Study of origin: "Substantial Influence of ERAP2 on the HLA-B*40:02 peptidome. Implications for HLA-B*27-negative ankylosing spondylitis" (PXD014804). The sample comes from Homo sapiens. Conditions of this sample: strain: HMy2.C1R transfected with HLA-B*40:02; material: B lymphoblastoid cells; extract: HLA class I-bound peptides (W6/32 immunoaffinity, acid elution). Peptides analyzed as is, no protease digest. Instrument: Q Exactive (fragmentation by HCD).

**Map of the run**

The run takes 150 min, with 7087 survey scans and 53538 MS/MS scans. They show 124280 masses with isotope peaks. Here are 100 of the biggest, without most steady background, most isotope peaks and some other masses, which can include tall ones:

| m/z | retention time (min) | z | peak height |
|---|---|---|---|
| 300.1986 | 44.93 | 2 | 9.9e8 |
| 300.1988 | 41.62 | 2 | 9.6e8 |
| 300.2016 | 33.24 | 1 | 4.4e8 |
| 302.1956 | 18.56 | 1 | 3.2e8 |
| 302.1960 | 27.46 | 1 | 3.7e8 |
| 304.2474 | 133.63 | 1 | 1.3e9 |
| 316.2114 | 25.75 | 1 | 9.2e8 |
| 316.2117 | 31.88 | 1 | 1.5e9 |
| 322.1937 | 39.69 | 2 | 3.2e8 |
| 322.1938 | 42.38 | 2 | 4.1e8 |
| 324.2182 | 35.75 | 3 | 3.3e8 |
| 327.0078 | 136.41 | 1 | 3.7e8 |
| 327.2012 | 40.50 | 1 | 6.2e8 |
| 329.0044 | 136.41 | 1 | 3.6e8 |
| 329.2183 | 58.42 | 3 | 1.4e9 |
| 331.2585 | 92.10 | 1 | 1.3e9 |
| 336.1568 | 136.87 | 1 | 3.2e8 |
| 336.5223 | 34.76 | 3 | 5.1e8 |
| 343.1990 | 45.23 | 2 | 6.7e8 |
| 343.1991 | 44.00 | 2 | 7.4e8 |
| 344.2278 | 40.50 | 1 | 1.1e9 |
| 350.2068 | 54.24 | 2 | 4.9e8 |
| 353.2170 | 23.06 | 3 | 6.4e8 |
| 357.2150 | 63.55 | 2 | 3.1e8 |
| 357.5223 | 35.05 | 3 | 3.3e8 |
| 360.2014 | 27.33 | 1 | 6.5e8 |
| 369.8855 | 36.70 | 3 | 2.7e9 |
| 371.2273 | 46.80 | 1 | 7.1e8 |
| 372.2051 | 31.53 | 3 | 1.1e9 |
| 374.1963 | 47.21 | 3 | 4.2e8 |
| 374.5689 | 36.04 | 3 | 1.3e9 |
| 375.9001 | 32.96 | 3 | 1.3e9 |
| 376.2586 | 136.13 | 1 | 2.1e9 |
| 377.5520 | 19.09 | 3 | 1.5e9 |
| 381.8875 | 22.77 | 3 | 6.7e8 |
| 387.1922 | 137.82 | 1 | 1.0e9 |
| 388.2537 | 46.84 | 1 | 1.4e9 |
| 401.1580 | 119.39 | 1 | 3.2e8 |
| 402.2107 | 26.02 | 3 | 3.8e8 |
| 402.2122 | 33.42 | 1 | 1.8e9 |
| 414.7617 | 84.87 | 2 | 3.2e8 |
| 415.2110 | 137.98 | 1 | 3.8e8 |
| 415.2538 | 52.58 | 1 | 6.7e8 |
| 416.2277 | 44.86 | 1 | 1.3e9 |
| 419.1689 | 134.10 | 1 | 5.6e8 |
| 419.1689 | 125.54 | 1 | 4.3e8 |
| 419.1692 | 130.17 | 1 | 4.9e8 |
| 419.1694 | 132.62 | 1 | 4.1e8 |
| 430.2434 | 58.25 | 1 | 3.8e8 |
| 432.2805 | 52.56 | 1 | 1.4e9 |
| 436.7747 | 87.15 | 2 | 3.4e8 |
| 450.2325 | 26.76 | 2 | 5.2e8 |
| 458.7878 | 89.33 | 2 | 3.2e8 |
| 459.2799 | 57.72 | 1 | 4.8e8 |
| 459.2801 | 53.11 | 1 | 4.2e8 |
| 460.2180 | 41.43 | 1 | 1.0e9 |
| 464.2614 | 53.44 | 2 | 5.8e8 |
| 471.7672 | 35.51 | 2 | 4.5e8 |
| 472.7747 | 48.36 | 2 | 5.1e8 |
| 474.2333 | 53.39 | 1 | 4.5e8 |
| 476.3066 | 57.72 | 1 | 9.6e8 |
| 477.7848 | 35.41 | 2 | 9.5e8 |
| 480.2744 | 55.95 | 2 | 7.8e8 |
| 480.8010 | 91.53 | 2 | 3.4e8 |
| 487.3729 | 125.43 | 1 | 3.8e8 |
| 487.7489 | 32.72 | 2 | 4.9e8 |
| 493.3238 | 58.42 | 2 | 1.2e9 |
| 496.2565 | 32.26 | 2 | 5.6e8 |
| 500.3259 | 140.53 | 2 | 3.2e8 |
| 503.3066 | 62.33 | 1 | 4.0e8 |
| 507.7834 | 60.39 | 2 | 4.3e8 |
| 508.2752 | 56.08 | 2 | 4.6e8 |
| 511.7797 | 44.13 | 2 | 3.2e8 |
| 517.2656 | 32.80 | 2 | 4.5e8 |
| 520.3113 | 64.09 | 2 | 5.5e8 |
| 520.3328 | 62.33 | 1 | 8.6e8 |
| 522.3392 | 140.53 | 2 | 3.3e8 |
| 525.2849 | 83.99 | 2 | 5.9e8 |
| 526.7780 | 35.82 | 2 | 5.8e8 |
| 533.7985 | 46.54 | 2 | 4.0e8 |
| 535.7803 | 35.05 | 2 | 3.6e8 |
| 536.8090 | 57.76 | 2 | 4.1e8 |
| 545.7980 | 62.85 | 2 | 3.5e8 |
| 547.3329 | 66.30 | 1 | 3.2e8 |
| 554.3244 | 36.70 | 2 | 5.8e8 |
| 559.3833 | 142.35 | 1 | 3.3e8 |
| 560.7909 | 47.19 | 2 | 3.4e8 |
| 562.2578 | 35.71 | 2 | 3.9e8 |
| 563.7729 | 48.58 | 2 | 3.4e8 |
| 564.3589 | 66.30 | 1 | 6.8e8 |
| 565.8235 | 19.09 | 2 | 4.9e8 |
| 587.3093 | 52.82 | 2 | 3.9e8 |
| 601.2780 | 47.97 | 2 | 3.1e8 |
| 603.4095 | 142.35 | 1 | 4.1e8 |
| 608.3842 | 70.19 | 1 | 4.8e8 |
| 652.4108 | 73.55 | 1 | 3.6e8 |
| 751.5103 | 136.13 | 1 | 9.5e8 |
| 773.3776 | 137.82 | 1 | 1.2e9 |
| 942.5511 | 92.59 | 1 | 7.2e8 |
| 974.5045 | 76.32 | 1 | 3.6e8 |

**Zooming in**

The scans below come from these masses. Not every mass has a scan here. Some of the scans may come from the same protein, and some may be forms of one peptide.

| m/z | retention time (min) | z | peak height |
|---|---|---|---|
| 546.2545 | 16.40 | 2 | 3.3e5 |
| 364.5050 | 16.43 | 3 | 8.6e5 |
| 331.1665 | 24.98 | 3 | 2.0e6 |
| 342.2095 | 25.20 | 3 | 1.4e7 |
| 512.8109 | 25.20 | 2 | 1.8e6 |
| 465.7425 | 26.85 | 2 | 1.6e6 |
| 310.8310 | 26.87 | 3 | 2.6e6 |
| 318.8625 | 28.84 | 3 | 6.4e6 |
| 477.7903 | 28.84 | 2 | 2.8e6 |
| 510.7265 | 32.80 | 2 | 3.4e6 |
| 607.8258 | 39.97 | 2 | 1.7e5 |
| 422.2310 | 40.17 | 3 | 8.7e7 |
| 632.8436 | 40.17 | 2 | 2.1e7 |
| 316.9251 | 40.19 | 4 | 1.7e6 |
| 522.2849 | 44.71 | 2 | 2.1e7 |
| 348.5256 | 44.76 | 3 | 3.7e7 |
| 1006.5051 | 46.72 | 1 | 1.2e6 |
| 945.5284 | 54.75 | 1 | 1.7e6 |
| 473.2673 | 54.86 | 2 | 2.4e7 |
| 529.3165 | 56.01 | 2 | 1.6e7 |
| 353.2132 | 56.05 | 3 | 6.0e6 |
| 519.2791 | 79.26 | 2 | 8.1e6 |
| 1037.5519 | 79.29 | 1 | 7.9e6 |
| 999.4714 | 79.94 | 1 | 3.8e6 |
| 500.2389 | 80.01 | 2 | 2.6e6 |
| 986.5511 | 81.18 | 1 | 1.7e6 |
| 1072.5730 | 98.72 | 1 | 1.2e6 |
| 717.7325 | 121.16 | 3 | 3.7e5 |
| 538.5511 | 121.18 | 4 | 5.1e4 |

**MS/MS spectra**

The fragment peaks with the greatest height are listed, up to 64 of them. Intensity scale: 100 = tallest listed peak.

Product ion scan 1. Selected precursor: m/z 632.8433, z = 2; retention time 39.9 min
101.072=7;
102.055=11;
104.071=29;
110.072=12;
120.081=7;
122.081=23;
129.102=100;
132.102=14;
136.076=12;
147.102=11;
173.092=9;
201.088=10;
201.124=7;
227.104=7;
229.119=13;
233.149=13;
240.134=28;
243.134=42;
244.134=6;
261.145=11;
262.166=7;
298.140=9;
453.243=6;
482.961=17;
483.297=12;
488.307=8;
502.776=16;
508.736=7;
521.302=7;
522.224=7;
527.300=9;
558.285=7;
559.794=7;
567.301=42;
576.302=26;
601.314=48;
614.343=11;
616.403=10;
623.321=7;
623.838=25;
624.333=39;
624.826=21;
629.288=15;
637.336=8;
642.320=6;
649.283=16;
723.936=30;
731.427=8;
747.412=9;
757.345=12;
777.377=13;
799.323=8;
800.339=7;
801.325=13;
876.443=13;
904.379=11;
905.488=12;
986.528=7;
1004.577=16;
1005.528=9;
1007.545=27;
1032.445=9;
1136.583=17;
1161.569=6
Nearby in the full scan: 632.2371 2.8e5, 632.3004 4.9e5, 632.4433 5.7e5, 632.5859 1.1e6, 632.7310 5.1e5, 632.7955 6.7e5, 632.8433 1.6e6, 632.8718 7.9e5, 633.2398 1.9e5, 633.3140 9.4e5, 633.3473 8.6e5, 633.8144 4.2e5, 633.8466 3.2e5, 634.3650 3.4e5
What each peak is:
m/z 132.10: y1+
m/z 261.15: y2+
m/z 488.31: y4+
m/z 616.40: y5+
m/z 731.43: y6+
m/z 1007.55: y8+
m/z 1136.58: y9+
m/z 649.28: b5+
m/z 777.38: b6+
m/z 453.24: b7++
m/z 502.78: b8++
m/z 567.30: b9++
m/z 243.13: y2-H2O+
m/z 559.79: y9-H2O++
m/z 240.13: b2-H2O+
m/z 986.53: b8-H2O+
m/z 558.29: b9-H2O++
m/z 623.84: parent-H2O++
m/z 624.33: parent-NH3++
m/z 102.06: Imm-E
m/z 120.08: Imm-F
Possible peptides: {"KEFEDKKVEL": "almost certain"}
Probably mixed in: REIQDDM(ox)QTL/2 at m/z 632.80, with y2+ 233.15, b5+ 642.32, b6+ 757.35, b7+ 904.38, b8+ 1032.45

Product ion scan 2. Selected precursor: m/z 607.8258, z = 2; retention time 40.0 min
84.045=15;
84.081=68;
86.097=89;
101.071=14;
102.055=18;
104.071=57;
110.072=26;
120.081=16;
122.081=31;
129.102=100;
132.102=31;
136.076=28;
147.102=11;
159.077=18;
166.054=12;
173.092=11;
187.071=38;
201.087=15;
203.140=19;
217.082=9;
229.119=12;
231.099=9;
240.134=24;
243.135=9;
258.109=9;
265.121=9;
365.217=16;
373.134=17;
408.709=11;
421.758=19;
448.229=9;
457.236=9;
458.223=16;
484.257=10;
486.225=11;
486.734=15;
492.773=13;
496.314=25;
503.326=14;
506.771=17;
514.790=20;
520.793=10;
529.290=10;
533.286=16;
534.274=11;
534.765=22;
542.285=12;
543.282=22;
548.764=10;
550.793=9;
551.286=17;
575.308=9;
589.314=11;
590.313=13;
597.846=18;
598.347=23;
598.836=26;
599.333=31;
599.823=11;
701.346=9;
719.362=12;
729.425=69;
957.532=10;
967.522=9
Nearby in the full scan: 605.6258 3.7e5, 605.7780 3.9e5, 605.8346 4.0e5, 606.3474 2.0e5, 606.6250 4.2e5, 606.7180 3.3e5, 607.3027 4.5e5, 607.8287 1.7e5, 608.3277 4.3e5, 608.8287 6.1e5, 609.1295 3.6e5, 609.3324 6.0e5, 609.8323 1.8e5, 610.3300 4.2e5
What each peak is:
m/z 132.10: y1+
m/z 503.33: y4+
m/z 729.43: y6+
m/z 365.22: y6++
m/z 421.76: y7++
m/z 957.53: y8+
m/z 514.79: y9++
m/z 187.07: b2+
m/z 258.11: b3+
m/z 373.13: b4+
m/z 486.23: b5+
m/z 542.29: b10++
m/z 159.08: a2+
m/z 458.22: a5+
m/z 84.05: Imm-E-H2O
m/z 84.08: Imm-K-NH3
m/z 86.10: Imm-L/I
m/z 102.06: Imm-E
Possible peptides: {"GEADLPEKRSL": "highly likely"}

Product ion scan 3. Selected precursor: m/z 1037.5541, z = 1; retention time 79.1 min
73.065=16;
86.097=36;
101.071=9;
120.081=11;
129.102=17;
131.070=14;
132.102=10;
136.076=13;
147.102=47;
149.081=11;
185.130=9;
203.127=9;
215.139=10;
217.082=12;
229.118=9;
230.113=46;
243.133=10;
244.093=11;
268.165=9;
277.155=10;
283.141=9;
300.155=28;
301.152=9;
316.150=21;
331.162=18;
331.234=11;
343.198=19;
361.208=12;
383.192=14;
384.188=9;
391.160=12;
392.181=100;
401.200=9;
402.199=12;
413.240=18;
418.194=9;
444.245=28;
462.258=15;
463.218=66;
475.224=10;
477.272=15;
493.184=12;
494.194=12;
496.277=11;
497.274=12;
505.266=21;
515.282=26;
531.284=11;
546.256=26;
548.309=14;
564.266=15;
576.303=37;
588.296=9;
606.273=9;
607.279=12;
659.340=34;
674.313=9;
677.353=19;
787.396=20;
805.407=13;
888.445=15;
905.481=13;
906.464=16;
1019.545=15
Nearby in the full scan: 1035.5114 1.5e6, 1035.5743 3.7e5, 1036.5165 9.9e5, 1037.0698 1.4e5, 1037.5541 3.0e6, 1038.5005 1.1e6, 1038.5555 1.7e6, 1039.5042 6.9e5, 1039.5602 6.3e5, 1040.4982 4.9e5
What each peak is:
m/z 132.10: y1+
m/z 361.21: y3+
m/z 462.26: y4+
m/z 277.16: b2+
m/z 392.18: b3+
m/z 505.27: b4+
m/z 576.30: b5+
m/z 677.35: b6+
m/z 805.41: b7+
m/z 906.46: b8+
m/z 215.14: y2-H2O+
m/z 343.20: y3-H2O+
m/z 444.25: y4-H2O+
m/z 515.28: y5-H2O+
m/z 659.34: b6-H2O+
m/z 787.40: b7-H2O+
m/z 888.45: b8-H2O+
m/z 477.27: a4+
m/z 548.31: a5+
m/z 1019.55: parent-H2O+
m/z 283.14: int(ATQ-H2O)
m/z 300.16: int(DLA)
m/z 301.15: int(ATQ)
m/z 331.16: int(TQT)
m/z 402.20: int(ATQT)
m/z 463.22: int(YDLA)
m/z 86.10: Imm-L/I
m/z 101.07: Imm-Q
m/z 136.08: Imm-Y
Possible peptides: {"IYDLATQTL": "almost certain"}

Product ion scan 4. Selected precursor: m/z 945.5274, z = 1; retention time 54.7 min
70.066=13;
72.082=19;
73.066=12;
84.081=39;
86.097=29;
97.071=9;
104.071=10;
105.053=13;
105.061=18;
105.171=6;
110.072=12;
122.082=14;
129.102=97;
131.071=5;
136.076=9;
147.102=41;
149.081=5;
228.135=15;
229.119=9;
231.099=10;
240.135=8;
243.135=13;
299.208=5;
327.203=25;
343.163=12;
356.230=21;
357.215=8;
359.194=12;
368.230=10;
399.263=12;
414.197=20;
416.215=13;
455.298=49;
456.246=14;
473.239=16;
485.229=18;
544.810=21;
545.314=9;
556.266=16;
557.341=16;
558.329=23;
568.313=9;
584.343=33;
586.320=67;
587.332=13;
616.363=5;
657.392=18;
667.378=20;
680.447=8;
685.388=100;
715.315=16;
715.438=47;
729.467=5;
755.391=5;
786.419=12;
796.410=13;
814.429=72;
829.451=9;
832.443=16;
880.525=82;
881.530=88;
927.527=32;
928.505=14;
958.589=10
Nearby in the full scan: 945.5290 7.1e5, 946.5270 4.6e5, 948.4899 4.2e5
What each peak is:
m/z 587.33: y6+
m/z 715.44: y7+
m/z 231.10: b2+
m/z 359.19: b3+
m/z 416.22: b4+
m/z 473.24: b5+
m/z 586.32: b6+
m/z 685.39: b7+
m/z 814.43: b8+
m/z 243.14: y2-H2O+
m/z 568.31: b6-H2O+
m/z 667.38: b7-H2O+
m/z 796.41: b8-H2O+
m/z 558.33: a6+
m/z 657.39: a7+
m/z 927.53: parent-H2O+
m/z 928.51: parent-NH3+
m/z 228.14: int(GGL)
m/z 327.20: int(GGLV)
m/z 356.23: int(KGGL)
m/z 72.08: Imm-V
m/z 84.08: Imm-K-NH3
m/z 86.10: Imm-L/I
Possible peptides: {"TEKGGLVEI": "almost certain"}

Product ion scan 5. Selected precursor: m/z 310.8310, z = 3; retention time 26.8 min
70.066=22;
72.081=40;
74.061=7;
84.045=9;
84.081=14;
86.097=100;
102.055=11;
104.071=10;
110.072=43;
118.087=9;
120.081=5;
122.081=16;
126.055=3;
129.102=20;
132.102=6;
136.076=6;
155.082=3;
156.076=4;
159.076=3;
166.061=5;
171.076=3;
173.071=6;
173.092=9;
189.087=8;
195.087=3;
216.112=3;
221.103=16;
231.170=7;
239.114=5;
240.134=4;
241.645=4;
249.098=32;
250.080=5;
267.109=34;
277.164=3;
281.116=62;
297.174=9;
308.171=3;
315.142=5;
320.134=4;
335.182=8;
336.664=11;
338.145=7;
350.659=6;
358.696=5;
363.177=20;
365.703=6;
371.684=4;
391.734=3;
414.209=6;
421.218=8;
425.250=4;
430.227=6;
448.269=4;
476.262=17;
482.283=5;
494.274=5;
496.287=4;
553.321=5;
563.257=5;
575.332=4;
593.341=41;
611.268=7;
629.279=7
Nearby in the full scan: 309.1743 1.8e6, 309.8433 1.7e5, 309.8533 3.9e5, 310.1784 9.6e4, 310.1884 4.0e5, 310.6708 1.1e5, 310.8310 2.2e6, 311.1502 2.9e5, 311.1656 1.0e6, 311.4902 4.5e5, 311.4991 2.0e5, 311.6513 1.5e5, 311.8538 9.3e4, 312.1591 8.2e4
What each peak is:
m/z 118.09: y1+
m/z 231.17: y2+
m/z 425.25: y4+
m/z 496.29: y5+
m/z 593.34: y6+
m/z 297.17: y6++
m/z 365.70: y7++
m/z 430.23: y8++
m/z 338.15: b3+
m/z 563.26: b6+
m/z 350.66: b7++
m/z 421.22: y8-H2O++
m/z 320.13: b3-H2O+
m/z 173.09: a2+
m/z 195.09: int(GH)
m/z 239.11: int(EH-CO)
m/z 249.10: int(EH-H2O)
m/z 267.11: int(EH)
m/z 308.17: int(GHL)
m/z 363.18: int(HPAG)
m/z 476.26: int(PAGHL)
m/z 70.07: Imm-P
m/z 72.08: Imm-V
m/z 84.05: Imm-E-H2O
m/z 86.10: Imm-L/I
m/z 102.06: Imm-E
m/z 110.07: Imm-H
Possible peptides: {"AEHPAGHLV": "almost certain"}

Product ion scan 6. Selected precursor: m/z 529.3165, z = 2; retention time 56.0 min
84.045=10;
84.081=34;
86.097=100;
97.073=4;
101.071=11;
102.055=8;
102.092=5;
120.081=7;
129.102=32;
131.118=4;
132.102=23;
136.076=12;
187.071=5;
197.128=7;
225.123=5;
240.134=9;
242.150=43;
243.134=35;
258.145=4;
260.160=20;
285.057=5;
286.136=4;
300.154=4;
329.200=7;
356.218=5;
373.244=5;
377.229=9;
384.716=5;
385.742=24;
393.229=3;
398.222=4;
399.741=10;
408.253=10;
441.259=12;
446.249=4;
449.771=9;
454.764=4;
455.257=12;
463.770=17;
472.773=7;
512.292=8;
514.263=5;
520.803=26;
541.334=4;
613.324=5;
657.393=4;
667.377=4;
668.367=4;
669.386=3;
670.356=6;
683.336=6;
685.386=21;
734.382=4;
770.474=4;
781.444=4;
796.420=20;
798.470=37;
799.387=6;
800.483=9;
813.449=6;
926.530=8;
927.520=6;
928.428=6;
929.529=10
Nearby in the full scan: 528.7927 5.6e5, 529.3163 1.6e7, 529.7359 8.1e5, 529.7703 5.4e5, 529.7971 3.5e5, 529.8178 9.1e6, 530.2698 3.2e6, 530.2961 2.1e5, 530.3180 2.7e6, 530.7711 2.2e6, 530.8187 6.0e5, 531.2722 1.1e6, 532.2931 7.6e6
What each peak is:
m/z 132.10: y1+
m/z 260.16: y2+
m/z 373.24: y3+
m/z 800.48: y7+
m/z 929.53: y8+
m/z 258.15: b2+
m/z 685.39: b6+
m/z 798.47: b7+
m/z 399.74: b7++
m/z 926.53: b8+
m/z 463.77: b8++
m/z 242.15: y2-H2O+
m/z 243.13: y2-NH3+
m/z 356.22: y3-NH3+
m/z 240.13: b2-H2O+
m/z 667.38: b6-H2O+
m/z 668.37: b6-NH3+
m/z 781.44: b7-NH3+
m/z 454.76: b8-H2O++
m/z 455.26: b8-NH3++
m/z 657.39: a6+
m/z 770.47: a7+
m/z 520.80: parent-NH3++
m/z 187.07: int(EG)
m/z 300.15: int(EGI)
m/z 84.05: Imm-E-H2O
m/z 84.08: Imm-K-NH3
m/z 86.10: Imm-L/I
m/z 101.07: Imm-Q
m/z 102.06: Imm-E
Possible peptides: {"KEKEGILQL": "almost certain"}

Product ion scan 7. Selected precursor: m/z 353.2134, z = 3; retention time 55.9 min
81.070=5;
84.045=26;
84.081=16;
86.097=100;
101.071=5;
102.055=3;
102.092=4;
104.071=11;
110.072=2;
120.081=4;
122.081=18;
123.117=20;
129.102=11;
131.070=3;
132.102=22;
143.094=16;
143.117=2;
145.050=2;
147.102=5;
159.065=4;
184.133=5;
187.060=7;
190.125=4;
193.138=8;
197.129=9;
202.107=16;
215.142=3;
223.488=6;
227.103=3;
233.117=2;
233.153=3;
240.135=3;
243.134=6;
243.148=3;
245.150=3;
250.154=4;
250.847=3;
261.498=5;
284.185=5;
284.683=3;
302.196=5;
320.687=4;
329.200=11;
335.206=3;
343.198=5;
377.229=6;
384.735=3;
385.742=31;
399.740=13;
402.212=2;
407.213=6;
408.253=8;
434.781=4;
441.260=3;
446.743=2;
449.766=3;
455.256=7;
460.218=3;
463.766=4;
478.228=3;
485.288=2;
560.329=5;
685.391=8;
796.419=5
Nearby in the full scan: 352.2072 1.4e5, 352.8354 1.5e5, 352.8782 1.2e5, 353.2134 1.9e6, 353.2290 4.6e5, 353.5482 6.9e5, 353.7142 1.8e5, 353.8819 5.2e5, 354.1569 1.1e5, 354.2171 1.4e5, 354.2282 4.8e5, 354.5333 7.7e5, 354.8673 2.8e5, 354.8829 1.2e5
Same neutral mass as scan 6, in a different charge state and at about the same time. Shared peaks include scan 6's b6+, b7++, b8++ and y1+.
What each peak is:
m/z 132.10: y1+
m/z 685.39: b6+
m/z 343.20: b6++
m/z 399.74: b7++
m/z 463.77: b8++
m/z 243.13: y2-NH3+
m/z 240.14: b2-H2O+
m/z 455.26: b8-NH3++
m/z 84.05: Imm-E-H2O
m/z 84.08: Imm-K-NH3
m/z 86.10: Imm-L/I
m/z 101.07: Imm-Q
m/z 102.06: Imm-E
Possible peptides: {"KEKEGILQL": "highly likely"}

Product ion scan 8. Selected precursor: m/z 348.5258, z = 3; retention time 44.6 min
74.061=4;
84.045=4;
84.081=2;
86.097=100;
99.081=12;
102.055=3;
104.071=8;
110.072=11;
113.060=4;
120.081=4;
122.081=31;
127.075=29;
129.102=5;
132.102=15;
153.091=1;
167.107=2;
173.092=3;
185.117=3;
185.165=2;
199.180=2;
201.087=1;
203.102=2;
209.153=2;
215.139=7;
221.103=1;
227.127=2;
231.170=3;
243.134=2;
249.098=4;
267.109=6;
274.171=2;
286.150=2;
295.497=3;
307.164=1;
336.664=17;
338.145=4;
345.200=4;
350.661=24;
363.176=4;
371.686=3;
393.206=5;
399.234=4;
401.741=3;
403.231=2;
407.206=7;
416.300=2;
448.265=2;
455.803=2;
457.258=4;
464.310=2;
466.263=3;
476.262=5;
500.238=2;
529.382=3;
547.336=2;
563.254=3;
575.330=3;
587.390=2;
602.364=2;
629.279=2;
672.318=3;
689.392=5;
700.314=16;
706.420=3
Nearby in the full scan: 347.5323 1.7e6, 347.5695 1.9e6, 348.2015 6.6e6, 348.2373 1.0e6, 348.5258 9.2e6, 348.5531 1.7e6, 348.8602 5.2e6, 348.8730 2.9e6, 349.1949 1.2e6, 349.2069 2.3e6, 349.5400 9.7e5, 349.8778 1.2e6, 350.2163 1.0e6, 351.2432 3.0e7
Against scan 5, this peptide measures about 113.08 Da heavier. Shared peaks include that scan's b3+, b6+ and b7++. Shifted by that mass: scan 5's y1+ to 231.17 (y2+ here), y6+ to 706.42 (y7+ here).
What each peak is:
m/z 132.10: y1+
m/z 231.17: y2+
m/z 706.42: y7+
m/z 201.09: b2+
m/z 338.15: b3+
m/z 563.25: b6+
m/z 700.31: b7+
m/z 350.66: b7++
m/z 407.21: b8++
m/z 173.09: a2+
m/z 672.32: a7+
m/z 249.10: int(EH-H2O)
m/z 267.11: int(EH)
m/z 363.18: int(HPAG)
m/z 476.26: int(PAGHL)
m/z 575.33: int(PAGHLV)
m/z 84.05: Imm-E-H2O
m/z 86.10: Imm-L/I
m/z 102.06: Imm-E
m/z 110.07: Imm-H
Possible peptides: {"AEHPAGHLVL": "almost certain"}

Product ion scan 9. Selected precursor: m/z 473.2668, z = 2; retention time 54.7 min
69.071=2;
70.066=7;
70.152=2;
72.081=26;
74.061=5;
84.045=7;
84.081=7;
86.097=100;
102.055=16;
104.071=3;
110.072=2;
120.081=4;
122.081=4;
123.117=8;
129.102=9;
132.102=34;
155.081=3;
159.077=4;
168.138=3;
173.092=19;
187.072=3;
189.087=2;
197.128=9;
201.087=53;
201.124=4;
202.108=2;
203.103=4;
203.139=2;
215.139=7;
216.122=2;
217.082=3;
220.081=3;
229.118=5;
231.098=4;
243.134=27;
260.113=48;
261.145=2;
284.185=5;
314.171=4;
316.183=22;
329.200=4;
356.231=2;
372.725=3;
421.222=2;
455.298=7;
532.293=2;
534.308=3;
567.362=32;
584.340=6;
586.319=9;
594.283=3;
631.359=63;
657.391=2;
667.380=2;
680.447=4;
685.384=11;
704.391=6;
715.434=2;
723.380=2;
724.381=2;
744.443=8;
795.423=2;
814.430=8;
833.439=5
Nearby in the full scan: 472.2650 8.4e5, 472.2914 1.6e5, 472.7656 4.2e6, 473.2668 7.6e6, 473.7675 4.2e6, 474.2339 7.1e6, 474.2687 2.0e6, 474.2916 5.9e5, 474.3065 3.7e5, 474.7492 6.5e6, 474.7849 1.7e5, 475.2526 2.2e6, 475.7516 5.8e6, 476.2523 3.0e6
Same neutral mass as scan 4, at another charge and at about the same time. The peaks in common include scan 4's b2+, b6+, b7+, b8+ and y7+.
What each peak is:
m/z 132.10: y1+
m/z 261.15: y2+
m/z 715.43: y7+
m/z 231.10: b2+
m/z 586.32: b6+
m/z 685.38: b7+
m/z 814.43: b8+
m/z 243.13: y2-H2O+
m/z 667.38: b7-H2O+
m/z 74.06: a1+
m/z 203.10: a2+
m/z 657.39: a7+
m/z 356.23: int(KGGL)
m/z 72.08: Imm-V
m/z 84.05: Imm-E-H2O
m/z 84.08: Imm-K-NH3
m/z 86.10: Imm-L/I
m/z 102.06: Imm-E
Possible peptides: {"TEKGGLVEI": "highly likely"}

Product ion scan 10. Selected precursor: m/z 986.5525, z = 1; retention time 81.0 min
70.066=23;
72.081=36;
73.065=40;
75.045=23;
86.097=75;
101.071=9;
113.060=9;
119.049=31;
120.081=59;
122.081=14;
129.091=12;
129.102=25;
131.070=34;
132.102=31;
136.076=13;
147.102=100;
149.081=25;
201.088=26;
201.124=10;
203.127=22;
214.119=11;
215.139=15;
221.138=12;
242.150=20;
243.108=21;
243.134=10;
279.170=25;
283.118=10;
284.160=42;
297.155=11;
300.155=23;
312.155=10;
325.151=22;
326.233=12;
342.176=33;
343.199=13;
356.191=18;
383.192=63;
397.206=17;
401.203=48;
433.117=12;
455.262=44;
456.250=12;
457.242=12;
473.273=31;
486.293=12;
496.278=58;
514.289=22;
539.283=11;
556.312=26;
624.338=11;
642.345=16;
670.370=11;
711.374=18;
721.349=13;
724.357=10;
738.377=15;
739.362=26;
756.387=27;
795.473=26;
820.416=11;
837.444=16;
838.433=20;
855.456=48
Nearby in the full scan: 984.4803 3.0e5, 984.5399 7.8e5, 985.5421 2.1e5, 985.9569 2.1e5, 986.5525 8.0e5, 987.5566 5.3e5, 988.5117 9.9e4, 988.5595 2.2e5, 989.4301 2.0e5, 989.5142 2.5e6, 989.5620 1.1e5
What each peak is:
m/z 132.10: y1+
m/z 473.27: y4+
m/z 201.09: b2+
m/z 300.16: b3+
m/z 401.20: b4+
m/z 514.29: b5+
m/z 642.35: b6+
m/z 756.39: b7+
m/z 855.46: b8+
m/z 455.26: y4-H2O+
m/z 456.25: y4-NH3+
m/z 383.19: b4-H2O+
m/z 496.28: b5-H2O+
m/z 624.34: b6-H2O+
m/z 738.38: b7-H2O+
m/z 739.36: b7-NH3+
m/z 837.44: b8-H2O+
m/z 838.43: b8-NH3+
m/z 486.29: a5+
m/z 342.18: int(QNV)
m/z 343.20: int(TIQ)
m/z 356.19: int(IQN)
m/z 457.24: int(TIQN)
m/z 72.08: Imm-V
m/z 86.10: Imm-L/I
m/z 101.07: Imm-Q
Possible peptides: {"AEVTIQNVI": "almost certain"}

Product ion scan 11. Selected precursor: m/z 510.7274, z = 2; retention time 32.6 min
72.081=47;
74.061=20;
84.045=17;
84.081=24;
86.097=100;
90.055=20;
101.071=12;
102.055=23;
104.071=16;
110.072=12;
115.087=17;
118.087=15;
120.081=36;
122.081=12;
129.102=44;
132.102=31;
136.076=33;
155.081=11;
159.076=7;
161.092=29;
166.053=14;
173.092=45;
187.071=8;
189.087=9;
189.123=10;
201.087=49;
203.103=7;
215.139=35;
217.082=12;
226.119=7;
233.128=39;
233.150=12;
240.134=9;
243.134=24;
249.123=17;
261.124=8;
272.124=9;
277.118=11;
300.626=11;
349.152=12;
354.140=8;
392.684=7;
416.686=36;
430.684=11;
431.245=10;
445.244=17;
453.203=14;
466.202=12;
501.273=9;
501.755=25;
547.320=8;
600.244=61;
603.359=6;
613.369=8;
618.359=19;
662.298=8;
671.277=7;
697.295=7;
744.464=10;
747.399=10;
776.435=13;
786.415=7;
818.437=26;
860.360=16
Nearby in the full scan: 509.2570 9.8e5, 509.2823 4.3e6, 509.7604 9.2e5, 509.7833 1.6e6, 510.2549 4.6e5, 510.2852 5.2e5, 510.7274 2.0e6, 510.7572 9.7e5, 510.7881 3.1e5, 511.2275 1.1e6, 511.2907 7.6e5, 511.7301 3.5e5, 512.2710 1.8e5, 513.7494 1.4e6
What each peak is:
m/z 90.06: y1+
m/z 161.09: y2+
m/z 217.08: b2+
m/z 354.14: b3+
m/z 600.24: b5+
m/z 300.63: b5++
m/z 697.30: b6+
m/z 349.15: b6++
m/z 860.36: b7+
m/z 430.68: b7++
m/z 466.20: b8++
m/z 189.09: a2+
m/z 72.08: Imm-V
m/z 84.05: Imm-E-H2O
m/z 102.06: Imm-E
m/z 110.07: Imm-H
m/z 136.08: Imm-Y
Possible peptides: {"SEHVM(ox)PYAA": "almost certain"}

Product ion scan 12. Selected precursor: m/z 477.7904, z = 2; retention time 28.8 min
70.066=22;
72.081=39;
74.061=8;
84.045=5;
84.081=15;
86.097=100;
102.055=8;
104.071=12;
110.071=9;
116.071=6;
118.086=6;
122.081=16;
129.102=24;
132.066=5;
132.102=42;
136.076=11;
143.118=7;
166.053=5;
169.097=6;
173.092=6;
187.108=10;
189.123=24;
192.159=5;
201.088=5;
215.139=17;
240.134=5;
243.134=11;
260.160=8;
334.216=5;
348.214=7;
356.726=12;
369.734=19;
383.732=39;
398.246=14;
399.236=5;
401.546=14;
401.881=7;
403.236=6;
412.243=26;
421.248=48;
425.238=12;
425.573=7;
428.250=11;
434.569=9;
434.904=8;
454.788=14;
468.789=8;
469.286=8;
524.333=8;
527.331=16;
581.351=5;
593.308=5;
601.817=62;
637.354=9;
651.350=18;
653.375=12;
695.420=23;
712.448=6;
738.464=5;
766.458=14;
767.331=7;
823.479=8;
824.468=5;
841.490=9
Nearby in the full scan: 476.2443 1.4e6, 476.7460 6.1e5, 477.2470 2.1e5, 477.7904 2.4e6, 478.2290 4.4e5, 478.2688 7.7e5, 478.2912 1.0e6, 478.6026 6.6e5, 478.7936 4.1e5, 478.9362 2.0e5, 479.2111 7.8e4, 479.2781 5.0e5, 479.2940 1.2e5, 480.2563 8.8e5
What each peak is:
m/z 132.10: y1+
m/z 189.12: y2+
m/z 260.16: y3+
m/z 428.25: y5+
m/z 712.45: y7+
m/z 356.73: y7++
m/z 841.49: y8+
m/z 421.25: y8++
m/z 243.13: b2+
m/z 399.24: b3+
m/z 527.33: b4+
m/z 695.42: b6+
m/z 348.21: b6++
m/z 766.46: b7+
m/z 383.73: b7++
m/z 823.48: b8+
m/z 412.24: b8++
m/z 824.47: y8-NH3+
m/z 403.24: b8-H2O++
m/z 215.14: a2+
m/z 738.46: a7+
m/z 468.79: parent-H2O++
m/z 169.10: int(PA)
m/z 240.13: int(PAA)
m/z 70.07: Imm-P
m/z 84.05: Imm-E-H2O
m/z 84.08: Imm-K-NH3
m/z 86.10: Imm-L/I
m/z 102.06: Imm-E
m/z 469.29: parent-H2O++ isotope
Possible peptides: {"LERKPAAGL": "almost certain"}

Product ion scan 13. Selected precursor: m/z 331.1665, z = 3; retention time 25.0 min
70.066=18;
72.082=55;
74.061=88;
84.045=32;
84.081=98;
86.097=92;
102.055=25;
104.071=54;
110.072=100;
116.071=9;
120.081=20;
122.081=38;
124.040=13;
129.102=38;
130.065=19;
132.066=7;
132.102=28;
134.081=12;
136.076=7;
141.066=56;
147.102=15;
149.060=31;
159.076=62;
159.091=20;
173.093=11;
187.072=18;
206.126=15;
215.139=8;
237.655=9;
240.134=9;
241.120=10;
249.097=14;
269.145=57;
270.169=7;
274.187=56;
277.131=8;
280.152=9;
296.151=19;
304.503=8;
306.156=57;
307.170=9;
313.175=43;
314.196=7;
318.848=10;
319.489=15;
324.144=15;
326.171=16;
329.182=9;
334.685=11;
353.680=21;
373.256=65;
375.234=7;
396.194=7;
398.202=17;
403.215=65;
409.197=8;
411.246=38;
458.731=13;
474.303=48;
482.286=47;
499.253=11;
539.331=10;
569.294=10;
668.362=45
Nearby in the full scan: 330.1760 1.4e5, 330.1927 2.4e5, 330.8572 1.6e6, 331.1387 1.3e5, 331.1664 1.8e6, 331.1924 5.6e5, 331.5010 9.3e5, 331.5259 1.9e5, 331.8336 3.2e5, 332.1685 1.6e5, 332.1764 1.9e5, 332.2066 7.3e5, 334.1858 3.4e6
What each peak is:
m/z 274.19: y2+
m/z 411.25: y3+
m/z 206.13: y3++
m/z 482.29: y4+
m/z 668.36: y5+
m/z 334.69: y5++
m/z 403.22: y6++
m/z 269.15: y6+++
m/z 187.07: b2+
m/z 326.17: y5-NH3++
m/z 458.73: y7-H2O++
m/z 159.08: a2+
m/z 72.08: Imm-V
m/z 84.05: Imm-E-H2O
m/z 102.06: Imm-E
m/z 110.07: Imm-H
m/z 159.09: Imm-W
Possible peptides: {"GEHWAHRV": "almost certain"}

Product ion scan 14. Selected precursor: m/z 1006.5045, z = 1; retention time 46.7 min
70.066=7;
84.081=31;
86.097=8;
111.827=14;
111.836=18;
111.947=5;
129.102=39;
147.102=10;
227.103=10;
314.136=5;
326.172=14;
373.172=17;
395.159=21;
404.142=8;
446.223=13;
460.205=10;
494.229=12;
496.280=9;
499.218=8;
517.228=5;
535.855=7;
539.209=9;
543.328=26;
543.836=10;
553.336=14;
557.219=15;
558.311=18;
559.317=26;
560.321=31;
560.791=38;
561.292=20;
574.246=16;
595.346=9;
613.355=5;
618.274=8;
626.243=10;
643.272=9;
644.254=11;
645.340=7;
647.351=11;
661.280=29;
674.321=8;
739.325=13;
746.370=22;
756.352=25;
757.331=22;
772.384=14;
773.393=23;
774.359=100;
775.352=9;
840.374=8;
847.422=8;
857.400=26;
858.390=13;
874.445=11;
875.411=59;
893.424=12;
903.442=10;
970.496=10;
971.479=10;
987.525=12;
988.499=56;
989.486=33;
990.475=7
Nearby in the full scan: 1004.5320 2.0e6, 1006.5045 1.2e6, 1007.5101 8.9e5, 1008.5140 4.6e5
What each peak is:
m/z 373.17: b3+
m/z 460.21: b4+
m/z 574.25: b5+
m/z 661.28: b6+
m/z 774.36: b7+
m/z 875.41: b8+
m/z 557.22: b5-NH3+
m/z 643.27: b6-H2O+
m/z 644.25: b6-NH3+
m/z 756.35: b7-H2O+
m/z 757.33: b7-NH3+
m/z 857.40: b8-H2O+
m/z 858.39: b8-NH3+
m/z 746.37: a7+
m/z 847.42: a8+
m/z 988.50: parent-H2O+
m/z 989.49: parent-NH3+
m/z 404.14: int(DSNS)
m/z 84.08: Imm-K-NH3
m/z 86.10: Imm-L/I
Possible peptides: {"KEDSNSLTL": "almost certain"}

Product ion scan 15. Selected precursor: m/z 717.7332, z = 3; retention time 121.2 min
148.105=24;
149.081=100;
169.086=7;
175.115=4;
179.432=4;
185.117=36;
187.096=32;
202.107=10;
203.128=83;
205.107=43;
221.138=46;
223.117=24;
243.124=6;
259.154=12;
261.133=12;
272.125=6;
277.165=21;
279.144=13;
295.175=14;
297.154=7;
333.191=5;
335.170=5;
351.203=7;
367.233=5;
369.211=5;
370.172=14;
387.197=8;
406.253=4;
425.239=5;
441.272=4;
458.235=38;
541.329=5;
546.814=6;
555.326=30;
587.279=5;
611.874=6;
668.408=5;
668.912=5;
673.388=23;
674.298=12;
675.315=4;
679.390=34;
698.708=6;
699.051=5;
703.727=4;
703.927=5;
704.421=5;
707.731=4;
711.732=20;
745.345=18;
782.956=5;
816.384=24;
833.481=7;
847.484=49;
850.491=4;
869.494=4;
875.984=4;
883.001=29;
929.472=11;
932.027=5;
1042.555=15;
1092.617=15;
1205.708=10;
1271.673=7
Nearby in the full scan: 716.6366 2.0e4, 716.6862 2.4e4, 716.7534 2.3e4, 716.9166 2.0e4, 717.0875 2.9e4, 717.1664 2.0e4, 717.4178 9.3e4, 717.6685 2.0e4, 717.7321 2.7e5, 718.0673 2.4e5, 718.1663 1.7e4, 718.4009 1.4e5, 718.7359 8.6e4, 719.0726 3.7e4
What each peak is:
m/z 387.20: y3+
m/z 458.24: y4+
m/z 587.28: y5+
m/z 674.30: y6+
m/z 745.35: y7+
m/z 816.38: y8+
m/z 929.47: y9+
m/z 1042.56: y10+
m/z 272.13: b3+
m/z 555.33: b10++
m/z 611.87: b11++
m/z 668.41: b12++
m/z 703.93: b13++
m/z 782.96: b15++
m/z 847.48: b16++
m/z 883.00: b17++
m/z 370.17: y3-NH3+
m/z 932.03: y17-NH3++
m/z 850.49: b8-NH3+
m/z 1092.62: b10-NH3+
m/z 546.81: b10-NH3++
m/z 1205.71: b11-NH3+
m/z 711.73: parent-H2O+++
m/z 668.91: b12++ isotope
Possible peptides: {"(ac)-SAALLRRGLELLAASEAPRD": "highly likely"}

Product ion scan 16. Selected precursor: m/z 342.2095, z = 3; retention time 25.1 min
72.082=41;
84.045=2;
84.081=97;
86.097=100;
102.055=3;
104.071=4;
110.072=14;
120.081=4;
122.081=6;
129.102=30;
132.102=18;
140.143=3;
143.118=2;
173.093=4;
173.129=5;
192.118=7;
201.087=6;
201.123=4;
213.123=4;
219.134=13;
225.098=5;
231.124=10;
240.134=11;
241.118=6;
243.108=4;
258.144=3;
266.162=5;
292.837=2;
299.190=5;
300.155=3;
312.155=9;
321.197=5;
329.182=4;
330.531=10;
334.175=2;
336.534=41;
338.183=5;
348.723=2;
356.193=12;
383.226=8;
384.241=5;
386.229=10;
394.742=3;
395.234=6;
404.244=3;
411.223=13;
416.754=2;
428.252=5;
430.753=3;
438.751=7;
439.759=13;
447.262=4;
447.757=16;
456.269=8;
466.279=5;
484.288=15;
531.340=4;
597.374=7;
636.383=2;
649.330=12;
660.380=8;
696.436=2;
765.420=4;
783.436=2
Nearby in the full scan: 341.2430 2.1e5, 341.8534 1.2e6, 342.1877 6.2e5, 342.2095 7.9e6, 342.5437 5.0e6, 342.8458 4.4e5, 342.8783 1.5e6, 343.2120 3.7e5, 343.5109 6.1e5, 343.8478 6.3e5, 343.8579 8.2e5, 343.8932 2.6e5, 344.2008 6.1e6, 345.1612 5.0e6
What each peak is:
m/z 132.10: y1+
m/z 219.13: y2+
m/z 356.19: y3+
m/z 484.29: y4+
m/z 597.37: y5+
m/z 299.19: y5++
m/z 696.44: y6+
m/z 348.72: y6++
m/z 384.24: y7++
m/z 258.14: b2+
m/z 329.18: b3+
m/z 428.25: b4+
m/z 447.26: b8++
m/z 201.12: y2-H2O+
m/z 338.18: y3-H2O+
m/z 466.28: y4-H2O+
m/z 439.76: y8-H2O++
m/z 240.13: b2-H2O+
m/z 241.12: b2-NH3+
m/z 312.16: b3-NH3+
m/z 411.22: b4-NH3+
m/z 394.74: b7-H2O++
m/z 395.23: b7-NH3++
m/z 438.75: b8-NH3++
m/z 336.53: parent-NH3+++
m/z 173.09: int(EA-CO)
m/z 201.09: int(EA)
m/z 225.10: int(HS)
m/z 266.16: int(KH)
m/z 300.16: int(EAV)
m/z 72.08: Imm-V
m/z 84.05: Imm-E-H2O
m/z 84.08: Imm-K-NH3
m/z 86.10: Imm-L/I
m/z 102.06: Imm-E
m/z 110.07: Imm-H
Possible peptides: {"KEAVIKHSL": "almost certain"}

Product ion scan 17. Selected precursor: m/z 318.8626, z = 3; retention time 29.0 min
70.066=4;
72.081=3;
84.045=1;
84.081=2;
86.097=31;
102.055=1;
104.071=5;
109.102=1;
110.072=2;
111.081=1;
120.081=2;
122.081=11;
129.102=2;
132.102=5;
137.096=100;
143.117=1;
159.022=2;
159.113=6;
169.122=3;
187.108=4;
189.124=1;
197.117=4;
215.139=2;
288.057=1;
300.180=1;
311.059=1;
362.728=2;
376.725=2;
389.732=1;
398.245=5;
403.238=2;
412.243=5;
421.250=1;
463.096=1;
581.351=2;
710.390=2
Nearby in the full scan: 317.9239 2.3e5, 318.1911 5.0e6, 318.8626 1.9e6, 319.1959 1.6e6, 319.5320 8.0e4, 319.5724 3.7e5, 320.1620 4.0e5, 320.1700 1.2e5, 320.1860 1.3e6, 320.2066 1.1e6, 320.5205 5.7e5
Same neutral mass as scan 12, in a different charge state and at about the same time. The peaks in common include that scan's b8++, y1+, y2+ and y8++.
What each peak is:
m/z 132.10: y1+
m/z 189.12: y2+
m/z 421.25: y8++
m/z 412.24: b8++
m/z 403.24: b8-H2O++
m/z 215.14: a2+
m/z 70.07: Imm-P
m/z 84.05: Imm-E-H2O
m/z 84.08: Imm-K-NH3
m/z 86.10: Imm-L/I
m/z 102.06: Imm-E
Possible peptides: {"LERKPAAGL": "more likely than not"}

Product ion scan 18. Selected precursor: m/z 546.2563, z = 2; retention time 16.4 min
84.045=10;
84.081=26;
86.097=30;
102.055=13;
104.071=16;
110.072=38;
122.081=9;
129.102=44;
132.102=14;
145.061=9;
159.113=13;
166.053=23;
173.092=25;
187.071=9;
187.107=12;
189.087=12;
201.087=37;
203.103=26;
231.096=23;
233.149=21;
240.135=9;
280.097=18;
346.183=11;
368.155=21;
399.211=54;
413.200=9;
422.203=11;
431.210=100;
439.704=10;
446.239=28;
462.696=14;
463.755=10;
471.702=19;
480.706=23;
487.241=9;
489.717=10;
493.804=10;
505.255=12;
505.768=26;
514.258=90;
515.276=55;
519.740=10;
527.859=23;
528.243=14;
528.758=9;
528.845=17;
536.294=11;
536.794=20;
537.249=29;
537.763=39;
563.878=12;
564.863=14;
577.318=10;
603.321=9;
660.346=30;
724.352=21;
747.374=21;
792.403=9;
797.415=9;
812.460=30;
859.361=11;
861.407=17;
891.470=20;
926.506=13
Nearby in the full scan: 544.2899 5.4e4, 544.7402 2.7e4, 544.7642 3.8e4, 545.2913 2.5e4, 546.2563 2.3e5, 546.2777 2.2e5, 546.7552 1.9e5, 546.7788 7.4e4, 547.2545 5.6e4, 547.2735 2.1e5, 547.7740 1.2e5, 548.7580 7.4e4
What each peak is:
m/z 132.10: y1+
m/z 233.15: y2+
m/z 577.32: y5+
m/z 724.35: y6+
m/z 861.41: y7+
m/z 431.21: y7++
m/z 231.10: b2+
m/z 368.16: b3+
m/z 859.36: b7+
m/z 480.71: b8++
m/z 797.42: y7-CH4SO+
m/z 399.21: y7-CH4SO++
m/z 422.20: y7-H2O++
m/z 471.70: b8-H2O++
m/z 203.10: a2+
m/z 514.26: parent-CH4SO++
m/z 537.25: parent-H2O++
m/z 84.05: Imm-E-H2O
m/z 84.08: Imm-K-NH3
m/z 86.10: Imm-L/I
m/z 102.06: Imm-E
m/z 110.07: Imm-H
Possible peptides: {"TEHM(ox)KESTL": "almost certain"}

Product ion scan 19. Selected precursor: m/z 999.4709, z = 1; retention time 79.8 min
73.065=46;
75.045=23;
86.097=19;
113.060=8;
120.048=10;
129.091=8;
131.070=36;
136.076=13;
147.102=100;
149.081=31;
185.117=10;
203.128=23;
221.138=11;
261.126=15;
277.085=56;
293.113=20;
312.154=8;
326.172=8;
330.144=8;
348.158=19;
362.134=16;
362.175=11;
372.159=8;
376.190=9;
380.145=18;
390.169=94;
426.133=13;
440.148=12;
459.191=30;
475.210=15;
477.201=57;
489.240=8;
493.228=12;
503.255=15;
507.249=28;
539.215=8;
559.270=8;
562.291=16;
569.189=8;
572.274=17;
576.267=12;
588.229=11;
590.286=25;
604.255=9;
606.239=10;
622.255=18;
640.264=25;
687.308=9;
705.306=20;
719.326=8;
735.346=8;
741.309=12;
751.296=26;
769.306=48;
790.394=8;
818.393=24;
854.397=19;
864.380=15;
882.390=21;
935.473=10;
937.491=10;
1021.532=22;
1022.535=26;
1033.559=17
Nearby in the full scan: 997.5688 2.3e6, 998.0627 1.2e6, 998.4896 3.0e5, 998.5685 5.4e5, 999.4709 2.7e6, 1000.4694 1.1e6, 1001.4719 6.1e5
What each peak is:
m/z 507.25: y4+
m/z 293.11: b2+
m/z 380.15: b3+
m/z 493.23: b4+
m/z 640.26: b5+
m/z 769.31: b6+
m/z 882.39: b7+
m/z 489.24: y4-H2O+
m/z 818.39: y7-H2O+
m/z 576.27: b5-CH4SO+
m/z 622.26: b5-H2O+
m/z 705.31: b6-CH4SO+
m/z 751.30: b6-H2O+
m/z 864.38: b7-H2O+
m/z 741.31: a6+
m/z 854.40: a7+
m/z 935.47: parent-CH4SO+
m/z 348.16: int(SLM(ox))
m/z 372.16: int(LM(ox)E-H2O)
m/z 390.17: int(LM(ox)E)
m/z 477.20: int(ESLM(ox))
m/z 503.26: int(LM(ox)EI)
m/z 86.10: Imm-L/I
m/z 136.08: Imm-Y
Possible peptides: {"YESLM(ox)EIV": "almost certain"}

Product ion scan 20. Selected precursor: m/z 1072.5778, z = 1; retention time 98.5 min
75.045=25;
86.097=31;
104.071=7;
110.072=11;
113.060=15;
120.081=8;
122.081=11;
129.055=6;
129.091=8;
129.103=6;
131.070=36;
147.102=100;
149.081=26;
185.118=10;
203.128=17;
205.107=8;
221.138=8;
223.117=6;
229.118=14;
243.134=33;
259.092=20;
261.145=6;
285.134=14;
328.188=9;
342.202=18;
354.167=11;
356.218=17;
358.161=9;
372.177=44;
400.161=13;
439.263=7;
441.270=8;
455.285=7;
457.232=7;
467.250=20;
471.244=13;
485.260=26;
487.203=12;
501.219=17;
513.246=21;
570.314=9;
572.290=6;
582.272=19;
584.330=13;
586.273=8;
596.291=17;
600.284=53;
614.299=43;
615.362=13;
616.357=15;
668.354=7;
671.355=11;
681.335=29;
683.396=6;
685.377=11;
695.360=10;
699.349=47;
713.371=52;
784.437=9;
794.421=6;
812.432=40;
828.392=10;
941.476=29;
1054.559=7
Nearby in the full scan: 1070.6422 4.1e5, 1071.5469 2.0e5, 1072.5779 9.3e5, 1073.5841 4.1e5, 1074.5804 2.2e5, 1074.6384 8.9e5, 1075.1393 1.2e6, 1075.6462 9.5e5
What each peak is:
m/z 261.15: y2+
m/z 259.09: b2+
m/z 372.18: b3+
m/z 485.26: b4+
m/z 614.30: b5+
m/z 713.37: b6+
m/z 812.43: b7+
m/z 941.48: b8+
m/z 243.13: y2-H2O+
m/z 342.20: y3-H2O+
m/z 441.27: y4-H2O+
m/z 570.31: y5-H2O+
m/z 683.40: y6-H2O+
m/z 467.25: b4-H2O+
m/z 596.29: b5-H2O+
m/z 695.36: b6-H2O+
m/z 794.42: b7-H2O+
m/z 685.38: a6+
m/z 1054.56: parent-H2O+
m/z 328.19: int(EVV)
m/z 356.22: int(EII)
m/z 455.29: int(IIEV)
m/z 457.23: int(EVVE)
m/z 86.10: Imm-L/I
Possible peptides: {"EEIIEVVEL": "almost certain"}

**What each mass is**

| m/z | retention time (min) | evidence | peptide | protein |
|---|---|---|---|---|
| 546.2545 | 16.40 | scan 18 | TEHM(ox)KESTL | KPNB1 |
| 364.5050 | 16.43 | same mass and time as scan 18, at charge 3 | TEHM(ox)KESTL | KPNB1 |
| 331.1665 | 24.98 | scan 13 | GEHWAHRV | TRIM11 |
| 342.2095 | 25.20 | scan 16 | KEAVIKHSL | PUM3 |
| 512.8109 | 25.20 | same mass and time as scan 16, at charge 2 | KEAVIKHSL | PUM3 |
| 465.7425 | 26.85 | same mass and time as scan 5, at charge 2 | AEHPAGHLV | PUM3 |
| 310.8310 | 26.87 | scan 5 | AEHPAGHLV | PUM3 |
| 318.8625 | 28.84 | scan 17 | LERKPAAGL (uncertain) | RTN4, if the peptide is right |
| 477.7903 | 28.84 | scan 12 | LERKPAAGL | RTN4 |
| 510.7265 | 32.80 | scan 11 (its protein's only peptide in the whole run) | SEHVM(ox)PYAA | GRIN2A (rests on one peptide) |
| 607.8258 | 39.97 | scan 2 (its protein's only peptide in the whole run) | GEADLPEKRSL | FTCDNL1 (rests on one peptide) |
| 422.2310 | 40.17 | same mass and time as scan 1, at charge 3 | KEFEDKKVEL | SUDS3 |
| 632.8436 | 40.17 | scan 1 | KEFEDKKVEL | SUDS3 |
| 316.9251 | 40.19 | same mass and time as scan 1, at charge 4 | KEFEDKKVEL | SUDS3 |
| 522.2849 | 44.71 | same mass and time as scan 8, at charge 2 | AEHPAGHLVL | PUM3 |
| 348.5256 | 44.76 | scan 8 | AEHPAGHLVL | PUM3 |
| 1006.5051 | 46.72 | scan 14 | KEDSNSLTL | RABEPK |
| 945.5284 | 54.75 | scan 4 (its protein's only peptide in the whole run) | TEKGGLVEI | ARID3B (rests on one peptide) |
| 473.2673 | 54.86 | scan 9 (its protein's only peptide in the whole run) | TEKGGLVEI | ARID3B (rests on one peptide) |
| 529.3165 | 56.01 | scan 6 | KEKEGILQL | KDM5C (or a close relative) |
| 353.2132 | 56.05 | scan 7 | KEKEGILQL | KDM5C (or a close relative) |
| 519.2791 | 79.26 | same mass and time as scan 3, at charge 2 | IYDLATQTL | AAMP |
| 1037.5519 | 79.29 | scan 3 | IYDLATQTL | AAMP |
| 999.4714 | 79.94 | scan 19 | YESLM(ox)EIV | KPNB1 |
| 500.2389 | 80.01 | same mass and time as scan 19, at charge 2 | YESLM(ox)EIV | KPNB1 |
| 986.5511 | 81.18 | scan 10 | AEVTIQNVI | ADGRE5 |
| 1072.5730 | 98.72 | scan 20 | EEIIEVVEL | AAMP |
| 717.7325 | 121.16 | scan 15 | (ac)-SAALLRRGLELLAASEAPRD | RPS19BP1 |
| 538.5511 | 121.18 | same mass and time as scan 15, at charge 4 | (ac)-SAALLRRGLELLAASEAPRD | RPS19BP1 |

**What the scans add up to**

- Scans 3 and 20: 2 peptides of Angio-associated migratory cell protein (AAMP, Q13685). These scans cover residues 25-33 and 343-351 of its 434 residues.
- Scans 5, 8 and 16: 3 peptides of Pumilio homolog 3 (PUM3, Q15397). These scans cover residues 319-327 and 549-558 of its 648 residues.
- Scans 18 and 19: 2 peptides of Importin subunit beta-1 (KPNB1, Q14974). These scans cover residues 143-151 and 529-536 of its 876 residues.